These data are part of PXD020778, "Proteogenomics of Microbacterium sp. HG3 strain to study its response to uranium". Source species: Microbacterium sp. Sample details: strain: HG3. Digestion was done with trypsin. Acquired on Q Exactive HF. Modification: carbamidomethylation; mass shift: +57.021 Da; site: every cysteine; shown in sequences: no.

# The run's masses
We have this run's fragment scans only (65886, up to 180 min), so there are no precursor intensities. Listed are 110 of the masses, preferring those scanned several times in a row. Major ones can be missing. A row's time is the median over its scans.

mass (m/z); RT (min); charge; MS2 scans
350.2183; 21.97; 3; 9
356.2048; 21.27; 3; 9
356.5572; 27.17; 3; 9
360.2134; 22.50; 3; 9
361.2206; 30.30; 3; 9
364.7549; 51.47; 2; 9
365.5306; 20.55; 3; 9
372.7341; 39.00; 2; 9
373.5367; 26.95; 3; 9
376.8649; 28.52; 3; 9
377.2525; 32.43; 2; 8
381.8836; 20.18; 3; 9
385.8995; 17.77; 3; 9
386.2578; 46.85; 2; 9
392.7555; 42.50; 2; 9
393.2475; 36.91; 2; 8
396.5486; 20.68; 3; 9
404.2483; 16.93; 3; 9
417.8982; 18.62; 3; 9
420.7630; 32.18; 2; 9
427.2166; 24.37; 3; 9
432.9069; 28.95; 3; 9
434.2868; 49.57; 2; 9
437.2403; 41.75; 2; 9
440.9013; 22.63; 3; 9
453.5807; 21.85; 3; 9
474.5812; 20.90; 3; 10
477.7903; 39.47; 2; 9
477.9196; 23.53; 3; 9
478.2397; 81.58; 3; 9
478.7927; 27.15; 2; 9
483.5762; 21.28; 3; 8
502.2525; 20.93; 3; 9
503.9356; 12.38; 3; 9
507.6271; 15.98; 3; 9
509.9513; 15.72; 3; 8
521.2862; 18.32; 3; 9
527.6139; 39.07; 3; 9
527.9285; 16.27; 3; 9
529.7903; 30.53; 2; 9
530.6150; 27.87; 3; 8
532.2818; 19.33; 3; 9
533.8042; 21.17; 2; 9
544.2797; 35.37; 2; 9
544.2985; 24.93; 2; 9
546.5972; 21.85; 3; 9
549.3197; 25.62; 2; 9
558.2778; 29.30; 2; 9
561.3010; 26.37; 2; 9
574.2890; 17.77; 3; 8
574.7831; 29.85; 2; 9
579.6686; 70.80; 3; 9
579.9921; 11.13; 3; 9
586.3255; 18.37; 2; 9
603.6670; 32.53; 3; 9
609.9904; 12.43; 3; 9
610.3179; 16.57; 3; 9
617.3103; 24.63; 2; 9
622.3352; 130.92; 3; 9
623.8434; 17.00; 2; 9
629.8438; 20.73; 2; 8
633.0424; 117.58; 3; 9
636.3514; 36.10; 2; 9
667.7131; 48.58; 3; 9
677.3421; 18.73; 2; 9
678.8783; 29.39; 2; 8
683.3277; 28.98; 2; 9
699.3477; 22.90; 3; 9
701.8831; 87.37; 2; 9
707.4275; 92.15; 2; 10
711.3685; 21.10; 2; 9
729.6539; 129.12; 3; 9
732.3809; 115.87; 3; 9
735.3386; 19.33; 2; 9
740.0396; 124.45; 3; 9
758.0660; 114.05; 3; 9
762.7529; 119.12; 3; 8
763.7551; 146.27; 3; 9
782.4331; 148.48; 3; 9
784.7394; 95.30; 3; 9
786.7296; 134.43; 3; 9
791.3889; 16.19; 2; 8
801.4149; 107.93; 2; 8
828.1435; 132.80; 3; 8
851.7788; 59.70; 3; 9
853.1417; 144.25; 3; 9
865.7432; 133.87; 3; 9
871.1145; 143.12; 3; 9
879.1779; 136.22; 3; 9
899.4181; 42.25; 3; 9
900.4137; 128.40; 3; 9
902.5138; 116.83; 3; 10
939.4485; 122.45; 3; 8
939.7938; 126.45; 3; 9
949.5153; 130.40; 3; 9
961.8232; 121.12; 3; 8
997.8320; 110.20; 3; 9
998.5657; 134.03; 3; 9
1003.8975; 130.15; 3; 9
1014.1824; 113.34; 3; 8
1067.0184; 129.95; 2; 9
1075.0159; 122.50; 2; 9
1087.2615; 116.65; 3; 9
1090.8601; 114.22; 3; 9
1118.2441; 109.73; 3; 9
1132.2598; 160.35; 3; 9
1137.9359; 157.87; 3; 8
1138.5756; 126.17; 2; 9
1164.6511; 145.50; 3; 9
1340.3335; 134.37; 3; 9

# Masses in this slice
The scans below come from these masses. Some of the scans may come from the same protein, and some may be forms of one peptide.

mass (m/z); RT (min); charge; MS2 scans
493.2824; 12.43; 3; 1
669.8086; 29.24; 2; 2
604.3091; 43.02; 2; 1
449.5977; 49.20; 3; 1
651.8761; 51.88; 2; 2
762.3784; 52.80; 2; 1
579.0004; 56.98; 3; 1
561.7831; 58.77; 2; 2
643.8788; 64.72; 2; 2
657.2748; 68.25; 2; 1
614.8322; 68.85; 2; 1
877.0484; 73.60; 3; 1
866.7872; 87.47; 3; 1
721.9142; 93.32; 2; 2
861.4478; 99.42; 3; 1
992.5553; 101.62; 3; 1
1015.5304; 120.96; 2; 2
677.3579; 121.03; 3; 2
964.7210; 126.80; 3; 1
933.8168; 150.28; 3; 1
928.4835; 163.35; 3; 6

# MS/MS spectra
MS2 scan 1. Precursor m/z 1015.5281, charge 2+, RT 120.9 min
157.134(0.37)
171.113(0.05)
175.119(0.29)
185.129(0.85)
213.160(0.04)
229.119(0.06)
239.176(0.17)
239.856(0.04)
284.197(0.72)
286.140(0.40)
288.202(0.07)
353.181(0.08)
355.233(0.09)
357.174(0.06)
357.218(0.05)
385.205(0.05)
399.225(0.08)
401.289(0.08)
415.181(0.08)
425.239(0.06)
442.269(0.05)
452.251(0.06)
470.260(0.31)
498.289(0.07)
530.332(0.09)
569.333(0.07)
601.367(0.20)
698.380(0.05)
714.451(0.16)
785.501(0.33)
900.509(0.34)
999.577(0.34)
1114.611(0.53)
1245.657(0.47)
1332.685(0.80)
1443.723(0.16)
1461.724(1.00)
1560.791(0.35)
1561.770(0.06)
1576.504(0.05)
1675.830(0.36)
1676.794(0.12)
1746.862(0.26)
Peptide matches:
#1 ALVADVESMDVDALAEIIR (99%)
Interpreted peaks:
y(1) 175.119
y(2) 288.202
y(3) 401.289
y(4) 530.332
y(5) 601.367
y(6) 714.451
y(7) 785.501
y(8) 900.509
y(9) 999.577
y(10) 1114.611
y(11) 1245.657
y(12) 1332.685
y(13) 1461.724
y(14) 1560.791
y(15) 1675.830
y(16) 1746.862
b(2) 185.129
b(3) 284.197
b(4) 355.233
b(5) 470.260
b(6) 569.333
b(7) 698.380
y(13)-H2O 1443.723
b(5)-H2O 452.251
a(2) 157.134
a(5) 442.269
internal VA 171.113
internal LV 213.160
internal VE 229.119
internal VAD 286.140
internal VADV 385.205
internal LVAD 399.225
internal ADVE 415.181

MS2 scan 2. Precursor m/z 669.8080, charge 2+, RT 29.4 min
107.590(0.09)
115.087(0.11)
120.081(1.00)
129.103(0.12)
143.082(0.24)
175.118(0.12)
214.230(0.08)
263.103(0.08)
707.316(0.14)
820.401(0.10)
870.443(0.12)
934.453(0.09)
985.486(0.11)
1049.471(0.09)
Peptide matches:
#1 AAFDNLM(+15.99)QEQR (99%)
Interpreted peaks:
y(1) 175.118
y(5) 707.316
y(6) 820.401
y(8) 1049.471
b(2) 143.082
y(7)-CH4SO 870.443
a(2) 115.087
internal FD 263.103
imm. F 120.081

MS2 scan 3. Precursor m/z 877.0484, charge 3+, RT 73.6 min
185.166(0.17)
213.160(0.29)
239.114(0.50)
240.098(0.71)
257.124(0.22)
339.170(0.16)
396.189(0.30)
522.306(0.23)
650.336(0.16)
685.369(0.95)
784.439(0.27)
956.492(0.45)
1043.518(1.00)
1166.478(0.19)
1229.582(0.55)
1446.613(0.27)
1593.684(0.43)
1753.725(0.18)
Peptide matches:
#1 QQVGYYHCFGCGESGDVYSFLR (90%)
Source protein: DNA primase (dnaG, A0ACD4BBE6, Microbacterium maritypicum)
Interpreted peaks:
y(4) 522.306
y(5) 685.369
y(6) 784.439
y(8) 956.492
y(9) 1043.518
y(11) 1229.582
y(13) 1446.613
y(14) 1593.684
y(15) 1753.725
b(2) 257.124
b(2)-H2O 239.114
b(2)-NH3 240.098
b(3)-NH3 339.170
b(4)-NH3 396.189
b(9)-NH3 1166.478

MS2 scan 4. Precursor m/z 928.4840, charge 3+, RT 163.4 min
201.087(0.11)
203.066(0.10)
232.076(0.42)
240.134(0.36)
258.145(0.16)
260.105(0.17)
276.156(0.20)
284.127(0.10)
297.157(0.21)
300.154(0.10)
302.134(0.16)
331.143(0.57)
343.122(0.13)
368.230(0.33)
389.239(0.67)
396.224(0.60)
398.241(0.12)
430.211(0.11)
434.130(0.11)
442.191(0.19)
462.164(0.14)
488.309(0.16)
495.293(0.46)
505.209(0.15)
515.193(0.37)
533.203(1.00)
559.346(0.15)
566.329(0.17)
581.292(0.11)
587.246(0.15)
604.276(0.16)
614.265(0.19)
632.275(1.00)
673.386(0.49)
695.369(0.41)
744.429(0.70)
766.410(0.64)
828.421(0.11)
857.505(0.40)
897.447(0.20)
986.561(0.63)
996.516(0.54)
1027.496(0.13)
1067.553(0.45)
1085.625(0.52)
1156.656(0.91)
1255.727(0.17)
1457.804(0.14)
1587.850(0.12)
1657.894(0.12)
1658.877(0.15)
Peptide matches:
#1 SDVCAVPAAGVVAEAMVAVELANAVLEK (99%)
Source protein: Chorismate synthase (aroC, A0AAJ5VEA1, Microbacterium maritypicum)
Interpreted peaks:
y(2) 276.156
y(3) 389.239
y(4) 488.309
y(5) 559.346
y(6) 673.386
y(7) 744.429
y(8) 857.505
y(9) 986.561
y(10) 1085.625
y(11) 1156.656
y(12) 1255.727
y(14) 1457.804
y(16) 1657.894
b(2) 203.066
b(3) 302.134
b(4) 462.164
b(5) 533.203
b(6) 632.275
b(11) 1027.496
y(2)-H2O 258.145
b(3)-H2O 284.127
b(5)-H2O 515.193
b(6)-H2O 614.265
a(5) 505.209
a(6) 604.276
internal AE 201.087
internal CA 232.076
internal PAA 240.134
internal VC 260.105
internal PAAG 297.157
internal VAE 300.154
internal VCA 331.143
internal PAAGV 396.224
internal NAVL 398.241
internal VCAV 430.211
internal PAAGVV 495.293

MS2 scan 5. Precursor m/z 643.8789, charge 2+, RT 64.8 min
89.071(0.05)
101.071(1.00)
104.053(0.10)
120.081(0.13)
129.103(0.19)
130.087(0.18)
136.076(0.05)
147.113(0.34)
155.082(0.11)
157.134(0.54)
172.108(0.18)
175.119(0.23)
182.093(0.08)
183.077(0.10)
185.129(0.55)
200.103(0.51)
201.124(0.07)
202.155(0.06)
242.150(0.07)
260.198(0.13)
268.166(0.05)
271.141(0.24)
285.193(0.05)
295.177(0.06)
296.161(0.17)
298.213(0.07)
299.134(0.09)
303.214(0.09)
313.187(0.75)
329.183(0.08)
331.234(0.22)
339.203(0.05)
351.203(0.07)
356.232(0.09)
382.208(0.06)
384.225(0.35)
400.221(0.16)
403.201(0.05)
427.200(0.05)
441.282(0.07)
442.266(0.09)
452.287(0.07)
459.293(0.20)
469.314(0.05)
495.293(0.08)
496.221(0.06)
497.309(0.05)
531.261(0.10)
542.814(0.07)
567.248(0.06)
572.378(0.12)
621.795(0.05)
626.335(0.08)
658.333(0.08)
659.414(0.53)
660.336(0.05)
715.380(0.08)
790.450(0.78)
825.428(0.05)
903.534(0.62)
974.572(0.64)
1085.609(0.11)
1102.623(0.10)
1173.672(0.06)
Peptide matches:
#1 LAQALMSIQAIK (99%)
Source protein: Chorismate synthase (aroC, A0AAJ5VEA1, Microbacterium maritypicum)
Interpreted peaks:
y(1) 147.113
y(2) 260.198
y(3) 331.234
y(4) 459.293
y(5) 572.378
y(6) 659.414
y(7) 790.450
y(8) 903.534
y(9) 974.572
y(10) 1102.623
y(11) 1173.672
b(2) 185.129
b(3) 313.187
b(4) 384.225
b(5) 497.309
b(7) 715.380
y(1)-H2O 129.103
y(1)-NH3 130.087
y(4)-H2O 441.282
y(4)-NH3 442.266
y(10)-NH3 1085.609
y(10)-H2O++ 542.814
b(3)-H2O 295.177
b(3)-NH3 296.161
a(2) 157.134
a(3) 285.193
a(4) 356.232
a(5) 469.314
internal AQ-CO 172.108
internal AQ 200.103
internal SI 201.124
internal IQ 242.150
internal AQA 271.141
internal SIQ 329.183
internal SIQA 400.221
internal ALMS 403.201
imm. Q 101.071
imm. M 104.053

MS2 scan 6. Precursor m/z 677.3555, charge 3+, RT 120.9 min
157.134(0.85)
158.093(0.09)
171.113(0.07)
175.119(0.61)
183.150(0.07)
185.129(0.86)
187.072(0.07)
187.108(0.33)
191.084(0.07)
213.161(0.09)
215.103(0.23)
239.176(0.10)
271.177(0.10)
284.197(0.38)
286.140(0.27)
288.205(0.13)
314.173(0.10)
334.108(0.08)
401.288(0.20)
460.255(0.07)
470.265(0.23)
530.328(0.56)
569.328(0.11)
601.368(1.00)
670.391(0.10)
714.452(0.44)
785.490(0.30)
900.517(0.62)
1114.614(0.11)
The same neutral mass as scan 1, in a different charge state and at about the same time. Recurring here: scan 1's y(2), y(3), y(4), y(5), y(6), y(7), y(8) and y(10).
Peptide matches:
#1 ALVADVESMDVDALAEIIR (99%)
Interpreted peaks:
y(1) 175.119
y(2) 288.205
y(3) 401.288
y(4) 530.328
y(5) 601.368
y(6) 714.452
y(7) 785.490
y(8) 900.517
y(10) 1114.614
b(2) 185.129
b(3) 284.197
b(5) 470.265
b(6) 569.328
y(1)-NH3 158.093
y(2)-NH3 271.177
a(2) 157.134
internal VA 171.113
internal AD 187.072
internal DV-CO 187.108
internal LV 213.161
internal DV 215.103
internal VAD 286.140
internal LAE 314.173
internal SMD 334.108

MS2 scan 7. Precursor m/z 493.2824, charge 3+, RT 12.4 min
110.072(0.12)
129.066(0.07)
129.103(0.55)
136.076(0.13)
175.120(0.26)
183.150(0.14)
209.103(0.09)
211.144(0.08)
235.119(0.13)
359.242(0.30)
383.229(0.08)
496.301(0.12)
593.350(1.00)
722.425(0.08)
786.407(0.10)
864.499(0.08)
Peptide matches:
#1 AGM(+15.99)KPIATVPHALR (99%)
Source protein: Chorismate synthase (aroC, A0AAJ5VEA1, Microbacterium maritypicum)
Interpreted peaks:
y(1) 175.120
y(3) 359.242
y(4) 496.301
y(5) 593.350
y(8) 864.499
b(2) 129.066
b(8)-CH4SO 722.425
internal PI-CO 183.150
internal HA 209.103
internal PI 211.144
internal PH 235.119
internal PIAT 383.229
imm. H 110.072

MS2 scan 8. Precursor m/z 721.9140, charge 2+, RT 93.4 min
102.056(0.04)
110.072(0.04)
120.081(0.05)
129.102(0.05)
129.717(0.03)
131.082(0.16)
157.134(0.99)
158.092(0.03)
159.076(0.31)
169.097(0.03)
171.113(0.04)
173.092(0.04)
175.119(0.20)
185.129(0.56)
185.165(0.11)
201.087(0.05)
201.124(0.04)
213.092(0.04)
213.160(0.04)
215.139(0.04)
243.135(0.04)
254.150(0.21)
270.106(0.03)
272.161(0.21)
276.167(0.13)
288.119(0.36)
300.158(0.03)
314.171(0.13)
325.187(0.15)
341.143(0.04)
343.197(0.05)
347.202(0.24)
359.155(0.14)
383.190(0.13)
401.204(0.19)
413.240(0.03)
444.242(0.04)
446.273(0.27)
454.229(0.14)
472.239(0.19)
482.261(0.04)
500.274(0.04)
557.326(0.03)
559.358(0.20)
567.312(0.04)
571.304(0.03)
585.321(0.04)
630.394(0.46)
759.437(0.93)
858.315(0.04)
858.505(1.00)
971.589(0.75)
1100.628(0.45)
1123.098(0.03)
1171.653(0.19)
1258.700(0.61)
Peptide matches:
#1 AISAELVEAIVATR (99%)
Interpreted peaks:
y(1) 175.119
y(2) 276.167
y(3) 347.202
y(4) 446.273
y(5) 559.358
y(6) 630.394
y(7) 759.437
y(8) 858.505
y(9) 971.589
y(10) 1100.628
y(12) 1258.700
b(2) 185.129
b(3) 272.161
b(4) 343.197
b(5) 472.239
b(6) 585.321
y(1)-NH3 158.092
b(3)-H2O 254.150
b(4)-H2O 325.187
b(5)-H2O 454.229
b(6)-H2O 567.312
a(2) 157.134
a(5) 444.242
a(6) 557.326
internal SA-CO 131.082
internal SA 159.076
internal VA 171.113
internal AT 173.092
internal LV-CO 185.165
internal AE 201.087
internal IS 201.124
internal LV 213.160
internal EL-CO 215.139
internal EL 243.135
internal SAE-H2O 270.106
internal SAE 288.119
internal VEA 300.158
internal AEL 314.171
internal ISAE 401.204
internal AELV 413.240
imm. E 102.056

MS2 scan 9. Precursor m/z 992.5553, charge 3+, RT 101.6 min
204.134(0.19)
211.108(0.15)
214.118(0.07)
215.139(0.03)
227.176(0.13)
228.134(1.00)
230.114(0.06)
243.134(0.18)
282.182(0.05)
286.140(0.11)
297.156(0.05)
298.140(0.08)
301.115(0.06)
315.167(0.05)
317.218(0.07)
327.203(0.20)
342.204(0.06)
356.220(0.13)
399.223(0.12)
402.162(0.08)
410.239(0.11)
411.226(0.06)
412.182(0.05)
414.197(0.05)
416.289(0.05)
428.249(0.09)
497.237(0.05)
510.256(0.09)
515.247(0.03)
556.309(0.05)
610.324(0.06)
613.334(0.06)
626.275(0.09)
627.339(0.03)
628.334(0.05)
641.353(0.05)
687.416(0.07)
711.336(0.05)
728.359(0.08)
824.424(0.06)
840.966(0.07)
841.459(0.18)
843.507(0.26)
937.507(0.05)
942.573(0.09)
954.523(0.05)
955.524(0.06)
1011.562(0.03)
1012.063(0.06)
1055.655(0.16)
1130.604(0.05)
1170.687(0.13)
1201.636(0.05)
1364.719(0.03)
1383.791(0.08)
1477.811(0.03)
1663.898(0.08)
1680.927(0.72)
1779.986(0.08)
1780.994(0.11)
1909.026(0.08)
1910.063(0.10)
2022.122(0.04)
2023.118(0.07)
Peptide matches:
#1 LNVTQGDLIIEVPAENVDLVGVRDVIGK (99%)
Source protein: CarD family transcriptional regulator (NMQ05_13695, A0ACD4B3E5, Microbacterium maritypicum)
Interpreted peaks:
y(2) 204.134
y(3) 317.218
y(4) 416.289
y(6) 687.416
y(8) 843.507
y(9) 942.573
y(10) 1055.655
y(11) 1170.687
y(13) 1383.791
y(16) 1680.927
y(16)++ 840.966
y(17) 1779.986
y(18) 1909.026
y(19) 2022.122
y(19)++ 1011.562
b(2) 228.134
b(3) 327.203
b(4) 428.249
b(5) 556.309
b(6) 613.334
b(7) 728.359
b(9) 954.523
y(16)-NH3 1663.898
b(2)-NH3 211.108
b(4)-H2O 410.239
b(4)-NH3 411.226
b(7)-NH3 711.336
b(8)-NH3 824.424
b(9)-NH3 937.507
internal NV 214.118
internal IE-CO 215.139
internal LI 227.176
internal TQ 230.114
internal IE 243.134
internal GDL 286.140
internal NVT-H2O 297.156
internal PAE 298.140
internal QGD 301.115
internal NVT 315.167
internal DLI 342.204
internal IIE 356.220
internal GDLI 399.223
internal TQGD 402.162
internal PAEN 412.182
internal QGDL 414.197
internal PAENVD 626.275
b(9) isotope 955.524
y(19)++ isotope 1012.063
y(17) isotope 1780.994
y(19) isotope 2023.118

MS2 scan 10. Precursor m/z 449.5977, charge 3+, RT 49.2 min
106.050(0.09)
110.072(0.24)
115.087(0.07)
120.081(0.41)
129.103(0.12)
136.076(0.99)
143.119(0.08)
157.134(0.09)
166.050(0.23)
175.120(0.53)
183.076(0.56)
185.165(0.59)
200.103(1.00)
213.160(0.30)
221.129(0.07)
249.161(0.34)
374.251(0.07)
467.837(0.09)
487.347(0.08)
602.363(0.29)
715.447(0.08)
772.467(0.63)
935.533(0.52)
Peptide matches:
#1 AQVLYGLDLAKR (99%)
Source protein: DNA primase (dnaG, A0ACD4BBE6, Microbacterium maritypicum)
Interpreted peaks:
y(1) 175.120
y(3) 374.251
y(5) 602.363
y(6) 715.447
y(7) 772.467
y(8) 935.533
b(2) 200.103
b(2)-NH3 183.076
internal VL-CO 185.165
internal VL 213.160
imm. Y 136.076

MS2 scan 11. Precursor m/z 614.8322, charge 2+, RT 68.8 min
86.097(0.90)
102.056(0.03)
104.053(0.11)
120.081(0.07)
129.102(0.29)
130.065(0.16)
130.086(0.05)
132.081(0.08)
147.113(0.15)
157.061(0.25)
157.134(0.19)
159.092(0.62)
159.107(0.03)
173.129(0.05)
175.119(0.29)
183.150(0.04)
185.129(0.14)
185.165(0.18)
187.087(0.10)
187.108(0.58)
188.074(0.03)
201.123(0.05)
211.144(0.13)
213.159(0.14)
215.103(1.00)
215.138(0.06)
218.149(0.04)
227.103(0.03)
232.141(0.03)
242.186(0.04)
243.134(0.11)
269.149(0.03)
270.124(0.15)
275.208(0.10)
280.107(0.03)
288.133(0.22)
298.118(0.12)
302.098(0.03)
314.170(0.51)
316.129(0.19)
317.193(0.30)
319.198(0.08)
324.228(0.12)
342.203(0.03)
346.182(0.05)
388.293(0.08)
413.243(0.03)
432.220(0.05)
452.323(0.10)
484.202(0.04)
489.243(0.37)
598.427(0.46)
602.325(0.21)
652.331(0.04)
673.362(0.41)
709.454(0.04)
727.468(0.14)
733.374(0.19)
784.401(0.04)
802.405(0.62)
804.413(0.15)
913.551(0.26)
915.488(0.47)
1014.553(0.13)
Peptide matches:
#1 DVVIEALGDAAR (99%)
Source protein: Sigma-70 family RNA polymerase sigma factor (F6W70_14105, A0AAD3X1H5, Microbacterium maritypicum)
Interpreted peaks:
y(1) 175.119
y(3) 317.193
y(4) 432.220
y(5) 489.243
y(6) 602.325
y(7) 673.362
y(8) 802.405
y(9) 915.488
y(10) 1014.553
b(2) 215.103
b(3) 314.170
a(2) 187.108
internal AL-CO 157.134
internal AL 185.129
internal VI-CO 185.165
internal VI 213.159
internal IE-CO 215.138
internal IE 243.134
internal VIE 342.203
imm. L/I 86.097
imm. E 102.056

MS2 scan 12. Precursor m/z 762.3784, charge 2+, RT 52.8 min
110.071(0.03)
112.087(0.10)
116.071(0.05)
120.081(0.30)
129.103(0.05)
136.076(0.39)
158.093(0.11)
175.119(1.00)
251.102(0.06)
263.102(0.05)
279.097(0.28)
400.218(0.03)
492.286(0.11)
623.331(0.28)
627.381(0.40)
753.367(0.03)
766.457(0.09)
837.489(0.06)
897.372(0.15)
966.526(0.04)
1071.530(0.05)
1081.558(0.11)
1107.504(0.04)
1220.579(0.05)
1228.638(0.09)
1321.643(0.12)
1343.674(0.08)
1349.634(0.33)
Peptide matches:
#1 YDFDEARPILER (99%)
Source protein: Chorismate synthase (aroC, A0AAJ5VEA1, Microbacterium maritypicum)
Interpreted peaks:
y(1) 175.119
y(5) 627.381
y(8)++ 492.286
y(10)++ 623.331
b(2) 279.097
b(7) 897.372
b(9) 1107.504
b(11) 1349.634
y(1)-NH3 158.093
y(3)-NH3 400.218
y(6)-NH3 766.457
y(7)-NH3 837.489
y(8)-NH3 966.526
y(9)-NH3 1081.558
y(10)-NH3 1228.638
a(2) 251.102
a(11) 1321.643
parent-H2O++ 753.367
internal DF 263.102
imm. R-NH3 112.087
imm. F 120.081
imm. Y 136.076

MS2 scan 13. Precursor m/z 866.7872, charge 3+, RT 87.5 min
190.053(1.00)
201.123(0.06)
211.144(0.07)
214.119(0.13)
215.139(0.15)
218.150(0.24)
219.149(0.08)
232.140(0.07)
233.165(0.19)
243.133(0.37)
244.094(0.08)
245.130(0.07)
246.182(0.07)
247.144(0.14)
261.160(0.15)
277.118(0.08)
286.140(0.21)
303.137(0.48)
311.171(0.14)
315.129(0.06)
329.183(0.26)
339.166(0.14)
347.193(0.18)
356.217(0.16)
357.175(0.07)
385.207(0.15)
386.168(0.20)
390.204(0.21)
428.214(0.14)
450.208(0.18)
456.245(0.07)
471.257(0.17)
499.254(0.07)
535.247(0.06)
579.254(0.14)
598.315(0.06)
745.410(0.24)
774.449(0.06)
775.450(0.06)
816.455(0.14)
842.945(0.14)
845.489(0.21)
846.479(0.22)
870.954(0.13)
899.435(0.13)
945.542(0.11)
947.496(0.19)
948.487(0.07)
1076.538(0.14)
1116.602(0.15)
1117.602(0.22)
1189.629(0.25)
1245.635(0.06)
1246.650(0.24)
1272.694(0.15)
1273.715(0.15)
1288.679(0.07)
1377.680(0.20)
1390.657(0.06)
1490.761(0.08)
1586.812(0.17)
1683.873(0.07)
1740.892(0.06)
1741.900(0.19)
Peptide matches:
#1 (+42.01)-M(+15.99)LFEVGETVVYPHHGAATIIEVK (90%)
Source protein: CarD family transcriptional regulator (NMQ05_13695, A0ACD4B3E5, Microbacterium maritypicum)
Interpreted peaks:
y(2) 246.182
y(12) 1272.694
b(1) 190.053
b(2) 303.137
b(3) 450.208
b(4) 579.254
internal EVG 286.140
internal IIE 356.217
internal LFE 390.204

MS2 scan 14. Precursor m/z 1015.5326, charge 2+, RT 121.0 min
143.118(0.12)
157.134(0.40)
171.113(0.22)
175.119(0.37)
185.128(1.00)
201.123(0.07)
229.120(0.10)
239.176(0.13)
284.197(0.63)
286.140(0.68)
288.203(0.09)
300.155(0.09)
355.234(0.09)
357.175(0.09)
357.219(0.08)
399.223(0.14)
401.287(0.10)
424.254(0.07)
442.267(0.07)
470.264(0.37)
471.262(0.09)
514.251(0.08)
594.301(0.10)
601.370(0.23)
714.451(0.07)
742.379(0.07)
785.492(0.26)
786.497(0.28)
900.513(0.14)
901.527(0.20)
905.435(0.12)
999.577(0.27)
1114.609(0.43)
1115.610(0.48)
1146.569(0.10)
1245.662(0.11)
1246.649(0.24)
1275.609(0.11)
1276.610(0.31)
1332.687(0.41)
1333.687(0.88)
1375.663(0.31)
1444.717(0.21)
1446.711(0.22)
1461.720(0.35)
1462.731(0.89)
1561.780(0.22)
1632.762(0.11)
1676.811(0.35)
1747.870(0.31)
Same neutral mass as scan 6, at another charge and at about the same time. Shared peaks include scan 6's y(1), y(2), y(3), y(5), y(6), y(7), y(8) and y(10).
Peptide matches:
#1 ALVADVESMDVDALAEIIR (99%)
Interpreted peaks:
y(1) 175.119
y(2) 288.203
y(3) 401.287
y(5) 601.370
y(6) 714.451
y(7) 785.492
y(8) 900.513
y(9) 999.577
y(10) 1114.609
y(11) 1245.662
y(12) 1332.687
y(13) 1461.720
b(2) 185.128
b(3) 284.197
b(4) 355.234
b(5) 470.264
y(13)-NH3 1444.717
a(2) 157.134
a(5) 442.267
internal VE-CO 201.123
internal VE 229.120
internal DAL 300.155
y(10) isotope 1115.610
Further peaks fit a co-eluting peptide: GIDIDAAVEEIYFGQFSR, 2+, precursor 1015.50. Ions: b(2) 171.113, b(3) 286.140, b(4) 399.223, b(5) 514.251, y(5) 594.301, y(10) 1275.609

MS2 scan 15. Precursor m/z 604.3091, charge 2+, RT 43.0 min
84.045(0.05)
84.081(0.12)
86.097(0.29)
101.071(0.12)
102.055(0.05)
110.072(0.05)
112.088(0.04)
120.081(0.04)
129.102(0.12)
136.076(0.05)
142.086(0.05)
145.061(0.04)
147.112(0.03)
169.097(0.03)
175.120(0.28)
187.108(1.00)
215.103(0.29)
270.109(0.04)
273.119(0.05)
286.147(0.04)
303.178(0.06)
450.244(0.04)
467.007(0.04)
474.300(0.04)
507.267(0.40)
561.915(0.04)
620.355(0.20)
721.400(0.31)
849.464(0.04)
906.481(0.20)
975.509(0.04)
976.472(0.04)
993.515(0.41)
Peptide matches:
#1 DVSGQTIGFGAR (99%)
Source protein: DNA primase (dnaG, A0ACD4BBE6, Microbacterium maritypicum)
Interpreted peaks:
y(1) 175.120
y(3) 303.178
y(4) 450.244
y(5) 507.267
y(6) 620.355
y(7) 721.400
y(8) 849.464
y(9) 906.481
y(10) 993.515
b(2) 215.103
y(3)-NH3 286.147
y(10)-H2O 975.509
a(2) 187.108
internal SG 145.061
internal SGQ 273.119
imm. Q-NH3 84.045
imm. L/I 86.097
imm. Q 101.071
imm. R-NH3 112.088
imm. F 120.081

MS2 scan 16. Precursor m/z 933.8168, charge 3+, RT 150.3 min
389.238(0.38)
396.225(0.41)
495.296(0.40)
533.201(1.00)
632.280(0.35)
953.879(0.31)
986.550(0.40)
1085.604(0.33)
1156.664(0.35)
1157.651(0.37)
Compared with scan 4, this peptide measures about 16.00 Da heavier. Shared peaks include scan 4's b(5), b(6), y(3), y(9), y(10) and y(11).
Peptide matches:
#1 SDVCAVPAAGVVAEAM(+15.99)VAVELANAVLEK (60%)
Source protein: Chorismate synthase (aroC, A0AAJ5VEA1, Microbacterium maritypicum), if the peptide is right
Interpreted peaks:
y(3) 389.238
y(9) 986.550
y(10) 1085.604
y(11) 1156.664
b(5) 533.201
b(6) 632.280
internal PAAGV 396.225

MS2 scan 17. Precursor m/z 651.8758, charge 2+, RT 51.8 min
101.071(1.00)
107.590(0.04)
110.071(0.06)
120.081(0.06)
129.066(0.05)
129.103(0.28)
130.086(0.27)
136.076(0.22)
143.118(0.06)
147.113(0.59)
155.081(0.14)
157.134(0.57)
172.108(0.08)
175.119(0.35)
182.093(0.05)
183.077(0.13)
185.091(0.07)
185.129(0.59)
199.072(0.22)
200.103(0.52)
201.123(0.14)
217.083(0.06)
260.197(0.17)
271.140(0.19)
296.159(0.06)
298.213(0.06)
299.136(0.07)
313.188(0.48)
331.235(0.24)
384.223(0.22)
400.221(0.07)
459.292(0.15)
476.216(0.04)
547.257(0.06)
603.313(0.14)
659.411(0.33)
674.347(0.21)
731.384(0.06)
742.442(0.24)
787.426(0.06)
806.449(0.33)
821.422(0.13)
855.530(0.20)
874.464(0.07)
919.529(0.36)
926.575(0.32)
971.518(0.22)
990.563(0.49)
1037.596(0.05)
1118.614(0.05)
Against scan 5, this peptide measures about 15.99 Da heavier. Shared peaks include scan 5's b(2), b(3), b(4), y(1), y(2), y(3), y(4) and y(6). Moved by the same mass: scan 5's b(7) to 731.384, y(7) to 806.449, y(8) to 919.529, y(9) to 990.563, y(10) to 1118.614.
Peptide matches:
#1 LAQALM(+15.99)SIQAIK (99%)
Source protein: Chorismate synthase (aroC, A0AAJ5VEA1, Microbacterium maritypicum)
Interpreted peaks:
y(1) 147.113
y(2) 260.197
y(3) 331.235
y(4) 459.292
y(6) 659.411
y(7) 806.449
y(8) 919.529
y(9) 990.563
y(10) 1118.614
b(2) 185.129
b(3) 313.188
b(4) 384.223
b(7) 731.384
y(1)-H2O 129.103
y(1)-NH3 130.086
y(7)-CH4SO 742.442
y(8)-CH4SO 855.530
b(3)-NH3 296.159
a(2) 157.134
internal AQ-CO 172.108
internal AQ 200.103
internal SI 201.123
internal AQA 271.140
internal SIQA 400.221
internal M(+15.99)SIQ 476.216
imm. Q 101.071

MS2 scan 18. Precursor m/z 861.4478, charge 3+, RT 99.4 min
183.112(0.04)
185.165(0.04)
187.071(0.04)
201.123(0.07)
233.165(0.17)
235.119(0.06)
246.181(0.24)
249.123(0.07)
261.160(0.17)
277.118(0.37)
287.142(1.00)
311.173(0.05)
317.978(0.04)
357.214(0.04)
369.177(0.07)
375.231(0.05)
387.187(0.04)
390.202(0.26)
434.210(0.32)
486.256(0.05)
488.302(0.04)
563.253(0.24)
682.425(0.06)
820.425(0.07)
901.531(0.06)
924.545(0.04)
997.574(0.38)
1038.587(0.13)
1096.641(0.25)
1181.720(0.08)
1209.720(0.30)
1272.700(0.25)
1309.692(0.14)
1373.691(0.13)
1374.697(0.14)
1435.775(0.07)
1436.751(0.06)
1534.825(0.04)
Peptide matches:
#1 (+42.01)-MLFEVGETVVYPHHGAATIIEVK (99%)
Source protein: CarD family transcriptional regulator (NMQ05_13695, A0ACD4B3E5, Microbacterium maritypicum)
Interpreted peaks:
y(2) 246.181
y(3) 375.231
y(4) 488.302
y(9) 901.531
y(10) 1038.587
y(12) 1272.700
y(13) 1435.775
y(14) 1534.825
b(2) 287.142
b(3) 434.210
b(4) 563.253
y(3)-H2O 357.214
internal TV-H2O 183.112
internal GE 187.071
internal TV 201.123
internal LF-CO 233.165
internal PH 235.119
internal FE-CO 249.123
internal LF 261.160
internal FE 277.118
internal VGET 387.187
internal LFE 390.202

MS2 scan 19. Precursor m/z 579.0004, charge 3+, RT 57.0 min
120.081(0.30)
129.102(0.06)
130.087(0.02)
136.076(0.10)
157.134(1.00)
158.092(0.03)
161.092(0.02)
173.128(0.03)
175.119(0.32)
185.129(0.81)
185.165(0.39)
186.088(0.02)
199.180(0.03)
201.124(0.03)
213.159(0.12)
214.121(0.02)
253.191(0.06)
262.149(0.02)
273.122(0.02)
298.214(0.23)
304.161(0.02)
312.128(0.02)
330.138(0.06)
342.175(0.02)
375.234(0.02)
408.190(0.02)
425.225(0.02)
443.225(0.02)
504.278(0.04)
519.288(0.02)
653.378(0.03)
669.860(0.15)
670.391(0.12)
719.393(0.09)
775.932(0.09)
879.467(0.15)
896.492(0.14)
Peptide matches:
#1 AILVGGQSLPEPLRER (90%)
Source protein: AMP-binding protein (NMQ05_03825, A0ACD4B865, Microbacterium maritypicum)
Interpreted peaks:
y(1) 175.119
y(2) 304.161
y(5) 670.391
y(7) 896.492
y(12)++ 669.860
y(13)++ 719.393
y(14)++ 775.932
b(2) 185.129
b(3) 298.214
y(1)-NH3 158.092
y(5)-NH3 653.378
y(7)-NH3 879.467
a(2) 157.134
internal SL-CO 173.128
internal LV-CO 185.165
internal GQ 186.088
internal SL 201.124
internal LV 213.159
internal GGQS 330.138
internal VGGQ 342.175

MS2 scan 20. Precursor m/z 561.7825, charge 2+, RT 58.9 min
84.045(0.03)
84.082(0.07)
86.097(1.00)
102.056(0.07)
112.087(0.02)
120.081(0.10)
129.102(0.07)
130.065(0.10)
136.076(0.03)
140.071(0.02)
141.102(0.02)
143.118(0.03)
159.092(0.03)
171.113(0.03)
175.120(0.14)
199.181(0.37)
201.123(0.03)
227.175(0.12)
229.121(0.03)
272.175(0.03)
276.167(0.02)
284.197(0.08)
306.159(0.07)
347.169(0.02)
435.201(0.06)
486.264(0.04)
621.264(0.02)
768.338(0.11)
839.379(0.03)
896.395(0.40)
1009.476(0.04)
Peptide matches:
#1 ILGAFADEMR (99%)
Source protein: Sigma-70 family RNA polymerase sigma factor (F6W70_14105, A0AAD3X1H5, Microbacterium maritypicum)
Interpreted peaks:
y(1) 175.120
y(2) 306.159
y(3) 435.201
y(5) 621.264
y(6) 768.338
y(7) 839.379
y(8) 896.395
y(9) 1009.476
b(2) 227.175
b(3) 284.197
a(2) 199.181
internal LG-CO 143.118
internal LG 171.113
internal GAFA 347.169
imm. E-H2O 84.045
imm. L/I 86.097
imm. E 102.056
imm. R-NH3 112.087
imm. F 120.081

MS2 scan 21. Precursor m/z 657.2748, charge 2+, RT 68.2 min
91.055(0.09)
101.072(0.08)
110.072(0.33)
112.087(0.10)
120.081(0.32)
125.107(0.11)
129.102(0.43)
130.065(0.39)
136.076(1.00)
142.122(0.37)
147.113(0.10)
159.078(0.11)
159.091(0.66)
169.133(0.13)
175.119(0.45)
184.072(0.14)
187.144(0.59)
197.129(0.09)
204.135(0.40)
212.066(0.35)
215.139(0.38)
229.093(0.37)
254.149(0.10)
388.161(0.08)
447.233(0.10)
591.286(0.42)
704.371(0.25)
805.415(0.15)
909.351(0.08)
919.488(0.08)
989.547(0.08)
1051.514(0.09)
Peptide matches: unassigned
A peptide near this m/z would explain some peaks: LTGVENHDIALTLGSGWGK, 3+, precursor 656.68. Ions: y(1) 147.113, y(2) 204.135, b(2) 215.139, y(4) 447.233, y(6) 591.286, y(7) 704.371, y(8) 805.415, y(10) 989.547

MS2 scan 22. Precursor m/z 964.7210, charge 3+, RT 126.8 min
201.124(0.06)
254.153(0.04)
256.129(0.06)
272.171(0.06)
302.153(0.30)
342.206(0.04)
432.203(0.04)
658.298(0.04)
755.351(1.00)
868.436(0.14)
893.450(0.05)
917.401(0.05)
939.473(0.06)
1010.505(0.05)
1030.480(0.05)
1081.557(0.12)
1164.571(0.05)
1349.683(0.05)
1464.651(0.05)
Peptide matches: none found

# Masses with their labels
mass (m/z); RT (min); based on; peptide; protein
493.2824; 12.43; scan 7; AGM(+15.99)KPIATVPHALR; aroC
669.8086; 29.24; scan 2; AAFDNLM(+15.99)QEQR; -
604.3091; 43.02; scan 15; DVSGQTIGFGAR; dnaG
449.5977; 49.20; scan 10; AQVLYGLDLAKR; dnaG
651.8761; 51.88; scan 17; LAQALM(+15.99)SIQAIK; aroC
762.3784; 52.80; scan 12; YDFDEARPILER; aroC
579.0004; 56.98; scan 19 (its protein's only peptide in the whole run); AILVGGQSLPEPLRER; AMP-binding protein (A0ACD4B865) (rests on one peptide)
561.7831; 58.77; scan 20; ILGAFADEMR; Sigma-70 family RNA polymerase sigma factor (A0AAD3X1H5)
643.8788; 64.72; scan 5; LAQALMSIQAIK; aroC
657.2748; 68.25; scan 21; not assigned; -
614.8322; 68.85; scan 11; DVVIEALGDAAR; Sigma-70 family RNA polymerase sigma factor (A0AAD3X1H5)
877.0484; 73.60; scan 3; QQVGYYHCFGCGESGDVYSFLR; dnaG
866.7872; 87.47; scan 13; (+42.01)-M(+15.99)LFEVGETVVYPHHGAATIIEVK; CarD family transcriptional regulator (A0ACD4B3E5)
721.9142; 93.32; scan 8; AISAELVEAIVATR; -
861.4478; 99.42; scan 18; (+42.01)-MLFEVGETVVYPHHGAATIIEVK; CarD family transcriptional regulator (A0ACD4B3E5)
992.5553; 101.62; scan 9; LNVTQGDLIIEVPAENVDLVGVRDVIGK; CarD family transcriptional regulator (A0ACD4B3E5)
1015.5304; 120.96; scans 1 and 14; ALVADVESMDVDALAEIIR; -
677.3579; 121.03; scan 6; ALVADVESMDVDALAEIIR; -
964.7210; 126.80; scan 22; not assigned; -
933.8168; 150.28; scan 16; SDVCAVPAAGVVAEAM(+15.99)VAVELANAVLEK (uncertain); aroC, if the peptide is right
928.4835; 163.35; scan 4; SDVCAVPAAGVVAEAMVAVELANAVLEK; aroC

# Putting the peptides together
- Scans 3, 10 and 15: 3 peptides of DNA primase (dnaG, A0ACD4BBE6, Microbacterium maritypicum). These scans cover residues 54-75, 207-218 and 241-252 of its 619 residues.
- Scans 4, 5, 7, 12 and 17: 4 peptides of Chorismate synthase (aroC, A0AAJ5VEA1, Microbacterium maritypicum). These scans cover residues 123-134, 247-258, 311-324 and 341-368 of its 409 residues. Scan 16 may belong here too.
- Scans 9, 13 and 18: 2 peptides of CarD family transcriptional regulator (NMQ05_13695, A0ACD4B3E5, Microbacterium maritypicum). These scans cover residues 1-23 and 37-64 of its 160 residues.
- Scans 11 and 20: 2 peptides of Sigma-70 family RNA polymerase sigma factor (F6W70_14105, A0AAD3X1H5, Microbacterium maritypicum). These scans cover residues 68-77 and 122-133 of its 266 residues.